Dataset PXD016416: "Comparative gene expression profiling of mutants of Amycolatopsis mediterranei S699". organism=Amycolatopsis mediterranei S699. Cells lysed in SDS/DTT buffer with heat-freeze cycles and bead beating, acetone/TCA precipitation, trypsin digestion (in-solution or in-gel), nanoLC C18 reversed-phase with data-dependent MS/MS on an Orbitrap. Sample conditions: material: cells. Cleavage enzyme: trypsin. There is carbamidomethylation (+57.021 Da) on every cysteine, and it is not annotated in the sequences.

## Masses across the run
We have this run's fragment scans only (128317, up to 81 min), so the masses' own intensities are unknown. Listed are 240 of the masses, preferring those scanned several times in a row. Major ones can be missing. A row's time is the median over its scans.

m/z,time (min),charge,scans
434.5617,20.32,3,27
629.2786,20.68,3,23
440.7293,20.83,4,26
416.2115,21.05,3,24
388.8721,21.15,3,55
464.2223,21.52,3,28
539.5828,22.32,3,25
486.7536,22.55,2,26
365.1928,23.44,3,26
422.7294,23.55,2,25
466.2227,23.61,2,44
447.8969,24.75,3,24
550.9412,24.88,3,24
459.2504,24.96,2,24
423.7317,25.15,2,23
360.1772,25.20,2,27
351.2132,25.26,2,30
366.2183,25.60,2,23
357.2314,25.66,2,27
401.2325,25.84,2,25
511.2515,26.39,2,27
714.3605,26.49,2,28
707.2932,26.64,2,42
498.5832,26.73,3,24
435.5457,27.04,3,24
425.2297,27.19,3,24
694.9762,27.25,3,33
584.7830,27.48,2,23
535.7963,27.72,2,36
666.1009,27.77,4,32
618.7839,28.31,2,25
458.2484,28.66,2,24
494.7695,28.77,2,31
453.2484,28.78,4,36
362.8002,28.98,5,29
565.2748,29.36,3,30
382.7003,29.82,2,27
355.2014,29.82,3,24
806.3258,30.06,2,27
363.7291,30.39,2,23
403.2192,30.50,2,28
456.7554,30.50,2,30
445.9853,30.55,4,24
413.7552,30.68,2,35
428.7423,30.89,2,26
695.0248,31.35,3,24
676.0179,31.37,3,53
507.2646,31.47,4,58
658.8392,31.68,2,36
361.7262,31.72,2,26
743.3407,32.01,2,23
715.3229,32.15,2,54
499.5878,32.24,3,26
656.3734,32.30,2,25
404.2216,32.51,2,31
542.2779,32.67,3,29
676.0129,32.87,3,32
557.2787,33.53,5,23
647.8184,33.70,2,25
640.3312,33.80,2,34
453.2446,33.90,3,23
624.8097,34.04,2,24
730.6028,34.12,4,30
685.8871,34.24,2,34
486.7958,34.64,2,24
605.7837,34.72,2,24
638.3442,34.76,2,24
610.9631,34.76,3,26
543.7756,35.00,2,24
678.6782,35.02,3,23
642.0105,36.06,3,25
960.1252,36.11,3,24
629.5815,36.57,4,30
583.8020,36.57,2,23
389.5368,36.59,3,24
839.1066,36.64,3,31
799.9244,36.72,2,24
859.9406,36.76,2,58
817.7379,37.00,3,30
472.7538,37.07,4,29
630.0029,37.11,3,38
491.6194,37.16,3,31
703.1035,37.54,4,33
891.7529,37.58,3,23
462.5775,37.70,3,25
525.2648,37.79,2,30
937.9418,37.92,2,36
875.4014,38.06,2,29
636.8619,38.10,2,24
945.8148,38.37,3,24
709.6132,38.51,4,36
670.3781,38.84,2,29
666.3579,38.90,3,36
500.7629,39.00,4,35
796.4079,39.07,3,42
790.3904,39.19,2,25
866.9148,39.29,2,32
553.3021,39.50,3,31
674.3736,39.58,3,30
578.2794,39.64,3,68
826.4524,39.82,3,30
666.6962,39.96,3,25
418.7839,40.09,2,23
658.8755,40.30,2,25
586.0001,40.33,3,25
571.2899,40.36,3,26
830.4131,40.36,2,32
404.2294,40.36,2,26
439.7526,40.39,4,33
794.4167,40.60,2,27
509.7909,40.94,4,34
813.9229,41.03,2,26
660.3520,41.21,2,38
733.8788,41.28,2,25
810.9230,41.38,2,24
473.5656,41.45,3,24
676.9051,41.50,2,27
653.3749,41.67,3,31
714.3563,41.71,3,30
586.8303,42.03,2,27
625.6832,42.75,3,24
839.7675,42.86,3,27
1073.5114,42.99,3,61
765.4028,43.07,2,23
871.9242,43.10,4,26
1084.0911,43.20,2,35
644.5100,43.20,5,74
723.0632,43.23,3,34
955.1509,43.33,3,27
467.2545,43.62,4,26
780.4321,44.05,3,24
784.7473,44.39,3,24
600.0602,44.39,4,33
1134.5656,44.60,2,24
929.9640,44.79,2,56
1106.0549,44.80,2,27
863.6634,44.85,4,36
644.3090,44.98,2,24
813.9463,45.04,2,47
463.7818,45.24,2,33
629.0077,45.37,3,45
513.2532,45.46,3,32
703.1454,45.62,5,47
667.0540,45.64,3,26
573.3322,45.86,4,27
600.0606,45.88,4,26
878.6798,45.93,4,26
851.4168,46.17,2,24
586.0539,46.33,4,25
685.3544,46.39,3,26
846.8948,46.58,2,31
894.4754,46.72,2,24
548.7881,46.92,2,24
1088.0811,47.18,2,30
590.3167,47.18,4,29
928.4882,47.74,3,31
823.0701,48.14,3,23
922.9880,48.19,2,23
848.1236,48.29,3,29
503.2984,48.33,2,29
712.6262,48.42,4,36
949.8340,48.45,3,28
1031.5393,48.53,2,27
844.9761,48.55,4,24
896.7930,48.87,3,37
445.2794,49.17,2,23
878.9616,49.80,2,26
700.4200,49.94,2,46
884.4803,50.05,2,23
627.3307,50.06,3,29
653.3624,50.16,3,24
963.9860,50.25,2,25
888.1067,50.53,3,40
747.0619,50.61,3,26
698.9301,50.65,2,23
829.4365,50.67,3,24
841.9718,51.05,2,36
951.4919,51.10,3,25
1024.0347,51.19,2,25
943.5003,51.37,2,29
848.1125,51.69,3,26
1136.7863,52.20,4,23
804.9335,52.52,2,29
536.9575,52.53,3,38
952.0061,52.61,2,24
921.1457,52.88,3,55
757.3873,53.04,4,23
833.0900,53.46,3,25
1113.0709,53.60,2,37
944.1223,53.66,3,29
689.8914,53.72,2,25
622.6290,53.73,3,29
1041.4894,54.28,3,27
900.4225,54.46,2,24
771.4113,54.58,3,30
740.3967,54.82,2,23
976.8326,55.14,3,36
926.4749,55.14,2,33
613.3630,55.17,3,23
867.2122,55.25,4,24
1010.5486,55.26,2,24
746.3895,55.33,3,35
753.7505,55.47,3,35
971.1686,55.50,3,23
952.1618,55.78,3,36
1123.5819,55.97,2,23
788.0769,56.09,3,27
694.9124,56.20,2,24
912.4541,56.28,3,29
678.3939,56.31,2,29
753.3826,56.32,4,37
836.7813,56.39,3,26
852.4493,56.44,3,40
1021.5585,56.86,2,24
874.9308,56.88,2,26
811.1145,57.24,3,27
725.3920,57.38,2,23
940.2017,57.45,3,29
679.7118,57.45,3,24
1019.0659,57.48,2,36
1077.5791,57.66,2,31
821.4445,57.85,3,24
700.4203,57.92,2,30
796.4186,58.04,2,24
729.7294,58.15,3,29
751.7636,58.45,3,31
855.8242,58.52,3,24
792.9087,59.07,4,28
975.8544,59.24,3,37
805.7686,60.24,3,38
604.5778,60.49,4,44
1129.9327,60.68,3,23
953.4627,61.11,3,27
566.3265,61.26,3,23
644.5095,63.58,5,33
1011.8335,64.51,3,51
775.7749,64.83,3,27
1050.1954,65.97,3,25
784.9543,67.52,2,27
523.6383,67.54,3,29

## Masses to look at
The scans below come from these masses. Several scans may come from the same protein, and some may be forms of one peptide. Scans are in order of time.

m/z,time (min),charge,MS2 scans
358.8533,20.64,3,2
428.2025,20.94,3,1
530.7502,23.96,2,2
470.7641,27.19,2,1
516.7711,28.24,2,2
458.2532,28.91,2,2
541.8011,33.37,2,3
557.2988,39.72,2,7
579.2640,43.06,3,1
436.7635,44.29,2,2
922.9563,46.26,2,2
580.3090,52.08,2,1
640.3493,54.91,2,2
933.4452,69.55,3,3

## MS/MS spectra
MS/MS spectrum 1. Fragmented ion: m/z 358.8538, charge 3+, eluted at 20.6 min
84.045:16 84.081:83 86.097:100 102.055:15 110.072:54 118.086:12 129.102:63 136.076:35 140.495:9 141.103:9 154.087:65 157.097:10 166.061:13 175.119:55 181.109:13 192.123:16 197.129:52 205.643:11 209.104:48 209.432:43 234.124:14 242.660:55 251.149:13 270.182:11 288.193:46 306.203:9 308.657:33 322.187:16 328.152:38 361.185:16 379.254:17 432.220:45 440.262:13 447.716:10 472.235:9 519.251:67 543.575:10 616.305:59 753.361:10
Assigned peaks:
175.119 → y1 +R
361.185 → y3 +AD
432.220 → y4 +A
519.251 → y5 +S
616.305 → y6 +P
308.657 → y6^2+
753.361 → y7 +H
251.149 → b2 +LH
322.187 → b3 +A
86.097 → L/I immonium
110.072 → H immonium
Peptide candidates:
* LHAHPSAADR 99%

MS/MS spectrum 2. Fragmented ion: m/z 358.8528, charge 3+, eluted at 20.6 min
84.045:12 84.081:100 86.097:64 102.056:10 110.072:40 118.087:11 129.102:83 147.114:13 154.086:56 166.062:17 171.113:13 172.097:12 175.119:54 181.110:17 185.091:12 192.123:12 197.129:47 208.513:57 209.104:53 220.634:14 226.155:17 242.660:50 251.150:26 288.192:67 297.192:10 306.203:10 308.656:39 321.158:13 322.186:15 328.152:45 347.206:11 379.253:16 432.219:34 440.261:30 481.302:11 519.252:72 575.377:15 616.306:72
Same precursor as scan 1 and at about the same time. Shared peaks include that scan's b2, b3, y1, y4, y5, y6 and y6^2+.
Assigned peaks:
175.119 → y1 +R
432.219 → y4 +AAD
519.252 → y5 +S
616.306 → y6 +P
308.656 → y6^2+
321.158 → y9^3+ +HAH
251.150 → b2 +LH
322.186 → b3 +A
86.097 → L/I immonium
110.072 → H immonium
Peptide candidates:
* LHAHPSAADR 99%

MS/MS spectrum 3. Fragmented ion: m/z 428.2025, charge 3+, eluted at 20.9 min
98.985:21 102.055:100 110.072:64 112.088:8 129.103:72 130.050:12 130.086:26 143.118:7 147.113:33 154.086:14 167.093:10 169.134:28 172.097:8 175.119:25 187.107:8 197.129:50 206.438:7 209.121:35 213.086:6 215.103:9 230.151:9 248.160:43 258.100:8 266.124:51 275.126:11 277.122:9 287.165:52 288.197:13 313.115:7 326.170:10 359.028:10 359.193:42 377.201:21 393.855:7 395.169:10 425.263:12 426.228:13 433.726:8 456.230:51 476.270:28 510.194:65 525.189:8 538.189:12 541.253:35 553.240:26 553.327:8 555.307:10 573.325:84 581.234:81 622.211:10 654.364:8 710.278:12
Assigned peaks: no ion series assigned
Peptide candidates: unidentified

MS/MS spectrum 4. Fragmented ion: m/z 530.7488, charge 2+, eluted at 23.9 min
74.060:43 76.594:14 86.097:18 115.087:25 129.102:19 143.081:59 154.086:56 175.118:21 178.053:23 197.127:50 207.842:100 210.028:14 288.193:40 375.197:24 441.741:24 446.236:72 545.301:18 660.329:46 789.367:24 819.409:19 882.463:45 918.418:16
Assigned peaks:
175.118 → y1 +R
375.197 → y3 +AE
446.236 → y4 +A
545.301 → y5 +V
660.329 → y6 +D
789.367 → y7 +E
918.418 → y8 +E
143.081 → b2 +AA
115.087 → a2
Peptide candidates:
* AAEEDVAAER 99%

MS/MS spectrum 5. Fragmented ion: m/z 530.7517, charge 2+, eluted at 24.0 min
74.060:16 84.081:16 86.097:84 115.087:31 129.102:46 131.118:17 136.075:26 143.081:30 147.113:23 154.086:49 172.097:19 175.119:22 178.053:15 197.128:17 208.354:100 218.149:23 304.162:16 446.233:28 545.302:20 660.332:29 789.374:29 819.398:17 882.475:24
The same precursor as scan 4 and at about the same time. Recurring here: that scan's b2, y1, y4, y5, y6 and y7.
Assigned peaks:
175.119 → y1 +R
304.162 → y2 +E
446.233 → y4 +AA
545.302 → y5 +V
660.332 → y6 +D
789.374 → y7 +E
143.081 → b2 +AA
115.087 → a2
Peptide candidates:
* AAEEDVAAER 99%

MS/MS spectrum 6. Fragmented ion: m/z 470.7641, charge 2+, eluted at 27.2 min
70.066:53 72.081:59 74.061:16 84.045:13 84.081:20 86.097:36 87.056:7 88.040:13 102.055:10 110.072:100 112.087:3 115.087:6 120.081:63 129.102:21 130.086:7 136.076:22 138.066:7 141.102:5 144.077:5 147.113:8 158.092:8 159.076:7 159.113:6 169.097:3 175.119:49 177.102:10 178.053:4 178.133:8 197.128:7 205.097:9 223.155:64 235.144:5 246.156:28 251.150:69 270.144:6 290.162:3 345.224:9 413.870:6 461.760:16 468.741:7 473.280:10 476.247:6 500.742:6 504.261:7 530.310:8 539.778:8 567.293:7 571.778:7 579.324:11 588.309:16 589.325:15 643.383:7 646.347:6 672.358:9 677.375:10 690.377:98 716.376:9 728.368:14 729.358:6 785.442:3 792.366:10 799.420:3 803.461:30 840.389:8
Assigned peaks:
175.119 → y1 +R
246.156 → y2 +A
476.247 → y4 +TE
589.325 → y5 +L
690.377 → y6 +T
803.461 → y7 +L
251.150 → b2 +HL
158.092 → y1-17
223.155 → a2
461.760 → prec-18^2+
74.061 → T immonium
84.045 → E-18 immonium
86.097 → L/I immonium
102.055 → E immonium
110.072 → H immonium
112.087 → R-17 immonium
Peptide candidates:
* HLTLTEAR 99%

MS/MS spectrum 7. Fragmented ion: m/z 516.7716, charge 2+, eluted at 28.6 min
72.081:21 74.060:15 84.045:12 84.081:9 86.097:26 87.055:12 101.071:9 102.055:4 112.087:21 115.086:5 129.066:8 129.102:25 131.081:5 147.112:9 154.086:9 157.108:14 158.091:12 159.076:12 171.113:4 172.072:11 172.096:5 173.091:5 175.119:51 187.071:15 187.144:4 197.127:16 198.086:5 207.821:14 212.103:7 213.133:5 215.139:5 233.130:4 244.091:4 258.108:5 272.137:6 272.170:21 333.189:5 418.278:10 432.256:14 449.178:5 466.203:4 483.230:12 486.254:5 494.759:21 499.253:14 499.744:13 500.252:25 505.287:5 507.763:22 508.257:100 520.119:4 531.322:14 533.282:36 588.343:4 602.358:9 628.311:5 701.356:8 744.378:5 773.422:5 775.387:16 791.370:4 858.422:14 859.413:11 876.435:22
Assigned peaks:
175.119 → y1 +R
500.252 → y4 +PNN
628.311 → y5 +Q
775.387 → y6 +F
876.435 → y7 +T
533.282 → b4
744.378 → b6 +PN
858.422 → b7 +N
157.108 → y1-18
158.091 → y1-17
272.137 → y2-17
483.230 → y4-17
859.413 → y7-17
505.287 → a4
507.763 → prec-18^2+
508.257 → prec-17^2+
212.103 → internal PN
74.060 → T immonium
84.045 → Q-17 immonium
87.055 → N immonium
101.071 → Q immonium
112.087 → R-17 immonium
Peptide candidates:
* RTFQPNNR 99%

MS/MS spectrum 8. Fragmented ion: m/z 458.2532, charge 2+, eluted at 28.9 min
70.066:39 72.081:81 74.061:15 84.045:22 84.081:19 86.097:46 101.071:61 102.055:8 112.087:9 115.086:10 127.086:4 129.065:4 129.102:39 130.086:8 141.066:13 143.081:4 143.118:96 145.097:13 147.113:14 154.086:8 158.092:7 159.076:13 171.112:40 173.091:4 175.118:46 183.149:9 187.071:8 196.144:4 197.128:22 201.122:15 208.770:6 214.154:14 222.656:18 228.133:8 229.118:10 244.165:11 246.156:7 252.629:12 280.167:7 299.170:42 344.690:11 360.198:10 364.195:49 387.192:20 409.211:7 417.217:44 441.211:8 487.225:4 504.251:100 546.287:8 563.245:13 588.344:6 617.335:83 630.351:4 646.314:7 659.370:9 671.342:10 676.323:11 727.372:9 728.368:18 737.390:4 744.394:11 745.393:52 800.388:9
Assigned peaks:
175.118 → y1 +R
360.198 → y3 +GQ
417.217 → y4 +G
504.251 → y5 +S
252.629 → y5^2+
617.335 → y6 +L
745.393 → y7 +Q
171.112 → b2 +AV
299.170 → b3 +Q
158.092 → y1-17
487.225 → y5-17
728.368 → y7-17
364.195 → y7-18^2+
143.118 → a2
201.122 → internal LS
228.133 → internal VQ
72.081 → V immonium
84.045 → Q-17 immonium
86.097 → L/I immonium
101.071 → Q immonium
112.087 → R-17 immonium
Peptide candidates:
* AVQLSGGQR 99%

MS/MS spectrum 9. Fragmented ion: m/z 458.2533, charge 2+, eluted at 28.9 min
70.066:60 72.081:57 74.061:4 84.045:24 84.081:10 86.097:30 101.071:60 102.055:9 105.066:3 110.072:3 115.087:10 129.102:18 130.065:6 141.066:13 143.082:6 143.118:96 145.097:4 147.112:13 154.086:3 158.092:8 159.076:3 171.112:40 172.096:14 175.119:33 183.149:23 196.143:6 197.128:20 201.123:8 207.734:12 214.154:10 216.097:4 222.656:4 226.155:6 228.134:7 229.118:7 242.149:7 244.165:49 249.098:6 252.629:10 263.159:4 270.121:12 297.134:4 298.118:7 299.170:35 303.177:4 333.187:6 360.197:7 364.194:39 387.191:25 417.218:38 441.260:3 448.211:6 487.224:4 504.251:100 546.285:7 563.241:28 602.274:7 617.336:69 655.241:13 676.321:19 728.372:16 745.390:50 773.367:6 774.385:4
The same precursor as scan 8 and at about the same time. Shared peaks include that scan's b3, y1, y3, y4, y5, y5^2+, y6 and y7.
Assigned peaks:
175.119 → y1 +R
303.177 → y2 +Q
360.197 → y3 +G
417.218 → y4 +G
504.251 → y5 +S
252.629 → y5^2+
617.336 → y6 +L
745.390 → y7 +Q
171.112 → b2 +AV
299.170 → b3 +Q
158.092 → y1-17
487.224 → y5-17
728.372 → y7-17
364.194 → y7-18^2+
143.118 → a2
201.123 → internal LS
214.154 → internal QL-28
228.134 → internal VQ
242.149 → internal QL
72.081 → V immonium
84.045 → Q-17 immonium
86.097 → L/I immonium
101.071 → Q immonium
Peptide candidates:
* AVQLSGGQR 99%
Probably co-isolated: AAPLDDASR (2+), giving b2 143.082, y3 333.187, y4 448.211, y5 563.241, y6 676.321

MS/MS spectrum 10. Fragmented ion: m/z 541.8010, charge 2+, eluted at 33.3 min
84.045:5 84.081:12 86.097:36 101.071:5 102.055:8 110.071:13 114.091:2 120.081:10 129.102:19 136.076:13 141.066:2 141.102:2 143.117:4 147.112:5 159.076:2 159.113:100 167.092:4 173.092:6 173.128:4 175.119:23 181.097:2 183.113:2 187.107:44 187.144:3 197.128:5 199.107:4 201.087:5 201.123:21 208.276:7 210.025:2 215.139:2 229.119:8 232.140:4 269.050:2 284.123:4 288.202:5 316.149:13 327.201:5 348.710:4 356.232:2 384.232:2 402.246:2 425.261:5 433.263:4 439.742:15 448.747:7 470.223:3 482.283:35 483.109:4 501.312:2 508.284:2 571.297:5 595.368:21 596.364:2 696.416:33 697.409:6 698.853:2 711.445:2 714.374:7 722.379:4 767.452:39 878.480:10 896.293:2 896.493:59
Assigned peaks:
175.119 → y1 +R
288.202 → y2 +L
425.261 → y3 +H
482.283 → y4 +G
595.368 → y5 +L
696.416 → y6 +T
348.710 → y6^2+
767.452 → y7 +A
384.232 → y7^2+
896.493 → y8 +E
448.747 → y8^2+
187.107 → b2 +SV
316.149 → b3 +E
878.480 → y8-18
439.742 → y8-18^2+
470.223 → b5-18
159.113 → a2
173.092 → internal AT
187.144 → internal TL-28
197.128 → internal TL-18
201.087 → internal EA
201.123 → internal VE-28
215.139 → internal TL
229.119 → internal VE
84.045 → E-18 immonium
86.097 → L/I immonium
102.055 → E immonium
110.071 → H immonium
Peptide candidates:
* SVEATLGHLR 99%

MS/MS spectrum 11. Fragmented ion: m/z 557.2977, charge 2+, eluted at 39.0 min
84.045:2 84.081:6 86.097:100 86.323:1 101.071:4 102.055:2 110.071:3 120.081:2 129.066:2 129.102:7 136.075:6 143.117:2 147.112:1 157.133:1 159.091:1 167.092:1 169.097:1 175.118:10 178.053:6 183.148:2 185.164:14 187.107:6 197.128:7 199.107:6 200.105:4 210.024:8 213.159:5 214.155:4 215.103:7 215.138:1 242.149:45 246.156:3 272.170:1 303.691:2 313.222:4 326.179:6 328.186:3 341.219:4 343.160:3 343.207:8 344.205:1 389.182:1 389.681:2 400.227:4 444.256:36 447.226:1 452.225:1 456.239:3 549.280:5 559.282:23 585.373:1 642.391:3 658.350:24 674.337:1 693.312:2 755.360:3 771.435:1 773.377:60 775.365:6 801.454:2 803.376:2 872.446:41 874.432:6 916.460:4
Assigned peaks:
175.118 → y1 +R
246.156 → y2 +A
343.207 → y3 +P
444.256 → y4 +T
559.282 → y5 +D
658.350 → y6 +V
773.377 → y7 +D
872.446 → y8 +V
129.066 → b2 +GA
242.149 → b3 +I
341.219 → b4 +V
456.239 → b5 +D
326.179 → y3-17
755.360 → y7-18
101.071 → a2
214.155 → a3
313.222 → a4
169.097 → internal PA
185.164 → internal IV-28
187.107 → internal VD-28
199.107 → internal TP
213.159 → internal IV
215.103 → internal VD
328.186 → internal IVD
86.097 → L/I immonium
Peptide candidates:
* GAIVDVDTPAR 99%

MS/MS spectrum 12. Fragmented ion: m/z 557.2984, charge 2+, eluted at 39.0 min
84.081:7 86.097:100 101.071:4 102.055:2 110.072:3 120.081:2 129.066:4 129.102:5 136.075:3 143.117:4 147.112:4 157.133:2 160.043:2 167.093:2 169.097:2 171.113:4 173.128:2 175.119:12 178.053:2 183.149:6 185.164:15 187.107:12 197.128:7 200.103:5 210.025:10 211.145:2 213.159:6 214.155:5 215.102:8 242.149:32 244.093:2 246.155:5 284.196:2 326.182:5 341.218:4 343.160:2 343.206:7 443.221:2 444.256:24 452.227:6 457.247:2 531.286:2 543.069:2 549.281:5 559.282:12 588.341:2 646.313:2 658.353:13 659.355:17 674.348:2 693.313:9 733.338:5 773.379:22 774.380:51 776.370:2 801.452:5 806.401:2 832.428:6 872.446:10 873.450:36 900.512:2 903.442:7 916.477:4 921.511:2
Same precursor as scan 11 and at about the same time. Recurring here: scan 11's y1, y2, y3, y4, y5, y6, y7 and y8.
Assigned peaks:
175.119 → y1 +R
246.155 → y2 +A
343.206 → y3 +P
444.256 → y4 +T
559.282 → y5 +D
658.353 → y6 +V
773.379 → y7 +D
872.446 → y8 +V
129.066 → b2 +GA
242.149 → b3 +I
341.218 → b4 +V
326.182 → y3-17
101.071 → a2
214.155 → a3
169.097 → internal PA
185.164 → internal IV-28
187.107 → internal VD-28
213.159 → internal IV
215.102 → internal VD
284.196 → internal AIV
86.097 → L/I immonium
Peptide candidates:
* GAIVDVDTPAR 99%

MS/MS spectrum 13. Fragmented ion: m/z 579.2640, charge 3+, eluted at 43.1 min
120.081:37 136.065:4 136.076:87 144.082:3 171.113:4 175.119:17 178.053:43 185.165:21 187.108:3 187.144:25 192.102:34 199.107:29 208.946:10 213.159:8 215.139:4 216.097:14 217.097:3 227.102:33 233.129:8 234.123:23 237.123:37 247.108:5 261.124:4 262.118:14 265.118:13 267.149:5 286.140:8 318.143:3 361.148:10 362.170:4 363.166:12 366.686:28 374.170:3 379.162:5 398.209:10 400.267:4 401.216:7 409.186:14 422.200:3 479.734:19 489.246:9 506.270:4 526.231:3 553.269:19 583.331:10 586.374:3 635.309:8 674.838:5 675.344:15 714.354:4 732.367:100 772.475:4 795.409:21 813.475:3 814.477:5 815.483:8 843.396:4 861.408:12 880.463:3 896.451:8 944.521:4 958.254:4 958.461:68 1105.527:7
Assigned peaks: no ion series assigned
Peptide candidates: none found

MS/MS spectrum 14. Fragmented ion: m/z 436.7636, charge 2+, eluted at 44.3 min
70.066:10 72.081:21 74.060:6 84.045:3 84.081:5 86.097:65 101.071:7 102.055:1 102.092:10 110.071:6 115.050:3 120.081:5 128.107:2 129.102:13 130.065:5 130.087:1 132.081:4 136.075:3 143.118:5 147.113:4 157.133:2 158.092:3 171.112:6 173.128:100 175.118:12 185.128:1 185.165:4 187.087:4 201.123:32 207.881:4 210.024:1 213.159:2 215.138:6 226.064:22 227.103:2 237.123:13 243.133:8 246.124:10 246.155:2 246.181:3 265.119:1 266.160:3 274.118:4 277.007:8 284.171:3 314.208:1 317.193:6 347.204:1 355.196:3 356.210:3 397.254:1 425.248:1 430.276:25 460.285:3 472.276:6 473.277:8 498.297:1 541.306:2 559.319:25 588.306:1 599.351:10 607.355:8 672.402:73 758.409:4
Assigned peaks:
175.118 → y1 +R
246.155 → y2 +A
317.193 → y3 +A
430.276 → y4 +L
559.319 → y5 +E
672.402 → y6 +L
201.123 → b2 +TV
314.208 → b3 +L
158.092 → y1-17
541.306 → y5-18
74.060 → a1
173.128 → a2
157.133 → internal LA-28
185.128 → internal LA
185.165 → internal VL-28
213.159 → internal VL
215.138 → internal LE-28
243.133 → internal LE
72.081 → V immonium
84.045 → E-18 immonium
86.097 → L/I immonium
102.055 → E immonium
Peptide candidates:
* TVLELAAR 99%

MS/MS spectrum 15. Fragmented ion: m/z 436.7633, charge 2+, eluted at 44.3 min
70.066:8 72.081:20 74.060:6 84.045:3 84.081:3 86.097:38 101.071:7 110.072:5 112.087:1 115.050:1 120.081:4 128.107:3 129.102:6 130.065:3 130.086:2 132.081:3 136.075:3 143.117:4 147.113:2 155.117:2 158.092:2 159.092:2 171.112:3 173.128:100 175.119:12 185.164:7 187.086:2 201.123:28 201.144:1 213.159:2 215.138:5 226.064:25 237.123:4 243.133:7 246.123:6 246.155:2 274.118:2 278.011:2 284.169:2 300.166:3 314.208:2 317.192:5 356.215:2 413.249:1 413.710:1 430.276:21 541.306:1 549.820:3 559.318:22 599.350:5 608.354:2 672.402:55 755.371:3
Same precursor as scan 14 and at about the same time. The peaks in common include that scan's b2, b3, y1, y2, y3, y4, y5 and y6.
Assigned peaks:
175.119 → y1 +R
246.155 → y2 +A
317.192 → y3 +A
430.276 → y4 +L
559.318 → y5 +E
672.402 → y6 +L
201.123 → b2 +TV
314.208 → b3 +L
158.092 → y1-17
300.166 → y3-17
413.249 → y4-17
541.306 → y5-18
74.060 → a1
173.128 → a2
185.164 → internal VL-28
213.159 → internal VL
215.138 → internal LE-28
243.133 → internal LE
356.215 → internal LEL
72.081 → V immonium
84.045 → E-18 immonium
86.097 → L/I immonium
112.087 → R-17 immonium
Peptide candidates:
* TVLELAAR 99%

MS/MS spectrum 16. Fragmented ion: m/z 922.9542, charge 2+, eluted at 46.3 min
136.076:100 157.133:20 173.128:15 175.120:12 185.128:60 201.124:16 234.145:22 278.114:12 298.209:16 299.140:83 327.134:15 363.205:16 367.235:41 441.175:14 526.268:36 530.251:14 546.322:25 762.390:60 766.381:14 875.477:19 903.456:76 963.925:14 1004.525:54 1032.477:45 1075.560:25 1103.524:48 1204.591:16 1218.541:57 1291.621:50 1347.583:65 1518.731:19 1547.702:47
Assigned peaks:
234.145 → y2 +SK
546.322 → y6
762.390 → y8 +SE
875.477 → y9 +I
1004.525 → y10 +E
1075.560 → y11 +A
1204.591 → y12 +E
1291.621 → y13 +S
327.134 → b2 +YY
441.175 → b4 +GG
299.140 → a2
173.128 → internal LS-28
201.124 → internal LS
278.114 → internal YGG
136.076 → Y immonium
Peptide candidates:
* YYGGLSEAEISEAAGISK 99%
Probably co-isolated: ALLSLEDAESQEELAAR (2+), giving y1 175.120, b2 185.128, b3 298.209, y8 903.456, y10 1103.524, y14 1547.702

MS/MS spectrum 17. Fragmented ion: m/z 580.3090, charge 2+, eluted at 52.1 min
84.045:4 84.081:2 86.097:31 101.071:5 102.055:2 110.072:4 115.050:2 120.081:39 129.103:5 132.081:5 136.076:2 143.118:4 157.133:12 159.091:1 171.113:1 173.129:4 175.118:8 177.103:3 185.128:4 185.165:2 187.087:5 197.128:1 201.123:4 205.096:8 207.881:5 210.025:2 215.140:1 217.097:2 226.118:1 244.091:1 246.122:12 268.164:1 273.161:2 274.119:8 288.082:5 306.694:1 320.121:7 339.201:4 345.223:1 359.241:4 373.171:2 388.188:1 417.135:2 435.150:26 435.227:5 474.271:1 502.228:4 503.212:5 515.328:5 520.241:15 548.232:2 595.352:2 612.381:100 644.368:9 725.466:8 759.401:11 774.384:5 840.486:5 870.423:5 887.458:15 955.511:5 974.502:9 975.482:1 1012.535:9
Assigned peaks:
175.118 → y1 +R
345.223 → y3 +AV
515.328 → y5 +GL
612.381 → y6 +P
306.694 → y6^2+
725.466 → y7 +I
840.486 → y8 +D
955.511 → y9 +D
1012.535 → y10 +G
205.096 → b2 +FG
320.121 → b3 +D
435.150 → b4 +D
548.232 → b5 +I
595.352 → y6-17
187.087 → b2-18
417.135 → b4-18
177.103 → a2
520.241 → a5
143.118 → internal GL-28
157.133 → internal LA-28
171.113 → internal GL
185.128 → internal LA
268.164 → internal IPG
288.082 → internal GDD
339.201 → internal PGLA
86.097 → L/I immonium
120.081 → F immonium
Peptide candidates:
* FGDDIPGLAVR 99%

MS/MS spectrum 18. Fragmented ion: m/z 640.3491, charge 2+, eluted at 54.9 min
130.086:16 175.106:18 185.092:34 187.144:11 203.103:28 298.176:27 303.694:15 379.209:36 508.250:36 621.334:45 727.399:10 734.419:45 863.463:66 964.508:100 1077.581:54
Assigned peaks:
379.209 → y3 +GFR
508.250 → y4 +E
621.334 → y5 +L
734.419 → y6 +I
863.463 → y7 +E
964.508 → y8 +T
203.103 → b2 +TT
185.092 → b2-18
298.176 → b3-18
175.106 → a2
Peptide candidates:
* TTLTEILEGFR 99%

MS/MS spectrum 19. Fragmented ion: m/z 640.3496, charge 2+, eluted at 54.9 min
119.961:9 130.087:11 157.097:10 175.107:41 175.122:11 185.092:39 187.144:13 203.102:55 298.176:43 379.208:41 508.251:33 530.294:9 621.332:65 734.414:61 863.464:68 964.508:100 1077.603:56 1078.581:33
The same precursor as scan 18 and at about the same time. Shared peaks include scan 18's b2, y3, y4, y5, y6, y7 and y8.
Assigned peaks:
175.122 → y1 +R
379.208 → y3 +GF
508.251 → y4 +E
621.332 → y5 +L
734.414 → y6 +I
863.464 → y7 +E
964.508 → y8 +T
1077.603 → y9 +L
203.102 → b2 +TT
530.294 → y9-18^2+
185.092 → b2-18
298.176 → b3-18
175.107 → a2
Peptide candidates:
* TTLTEILEGFR 99%

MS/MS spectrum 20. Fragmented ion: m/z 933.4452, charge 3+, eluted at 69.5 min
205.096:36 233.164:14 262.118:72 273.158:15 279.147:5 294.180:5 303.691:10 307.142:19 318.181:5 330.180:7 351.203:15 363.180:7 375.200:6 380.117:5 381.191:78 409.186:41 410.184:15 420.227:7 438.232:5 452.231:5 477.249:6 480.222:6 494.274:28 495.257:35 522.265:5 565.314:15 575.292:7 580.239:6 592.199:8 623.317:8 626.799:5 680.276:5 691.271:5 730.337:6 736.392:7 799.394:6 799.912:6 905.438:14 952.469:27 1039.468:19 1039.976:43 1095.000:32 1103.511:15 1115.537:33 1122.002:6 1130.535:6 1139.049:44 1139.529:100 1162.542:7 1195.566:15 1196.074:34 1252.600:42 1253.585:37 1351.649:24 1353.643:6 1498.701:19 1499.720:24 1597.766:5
Assigned peaks: no ion series assigned
Peptide candidates: unidentified

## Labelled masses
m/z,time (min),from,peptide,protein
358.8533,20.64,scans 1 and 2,LHAHPSAADR,ATPase (A0A9R0NXW7)
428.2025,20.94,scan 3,unassigned,-
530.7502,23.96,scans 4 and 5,AAEEDVAAER,ATPase (A0A9R0NXW7)
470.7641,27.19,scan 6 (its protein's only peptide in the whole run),HLTLTEAR,Type I restriction endonuclease subunit M (A0A9R0P1L3) (rests on one peptide)
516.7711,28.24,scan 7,RTFQPNNR,rpmH
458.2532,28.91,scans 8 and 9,AVQLSGGQR,Multidrug ABC transporter ATPase (A0A9R0UAI6)
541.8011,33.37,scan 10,SVEATLGHLR,ECF subfamily RNA polymerase sigma-24 factor (A0A9R0UFD1)
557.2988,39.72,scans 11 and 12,GAIVDVDTPAR,Multidrug ABC transporter ATPase (A0A9R0UAI6)
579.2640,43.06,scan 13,unassigned,-
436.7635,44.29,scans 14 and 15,TVLELAAR,Multidrug ABC transporter ATPase (A0A9R0UAI6)
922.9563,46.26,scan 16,YYGGLSEAEISEAAGISK,ECF subfamily RNA polymerase sigma-24 factor (A0A9R0UFD1)
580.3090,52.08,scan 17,FGDDIPGLAVR,Multidrug ABC transporter ATPase (A0A9R0UAI6)
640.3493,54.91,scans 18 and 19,TTLTEILEGFR,Multidrug ABC transporter ATPase (A0A9R0UAI6)
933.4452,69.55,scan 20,unassigned,-

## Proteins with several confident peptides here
- Scans 1, 2, 4 and 5: 2 peptides of ATPase (RAM_20990, A0A9R0NXW7). These scans cover residues 506-515 and 943-952 of its 1137 residues.
- Scans 8, 9, 11, 12, 14, 15, 17, 18 and 19: 5 peptides of Multidrug ABC transporter ATPase (RAM_27560, A0A9R0UAI6). These scans cover residues 46-56, 130-138, 208-218 and 248-266 of its 283 residues.
- Scans 10 and 16: 2 peptides of ECF subfamily RNA polymerase sigma-24 factor (RAM_46775, A0A9R0UFD1). These scans cover residues 28-37 and 170-187 of its 209 residues.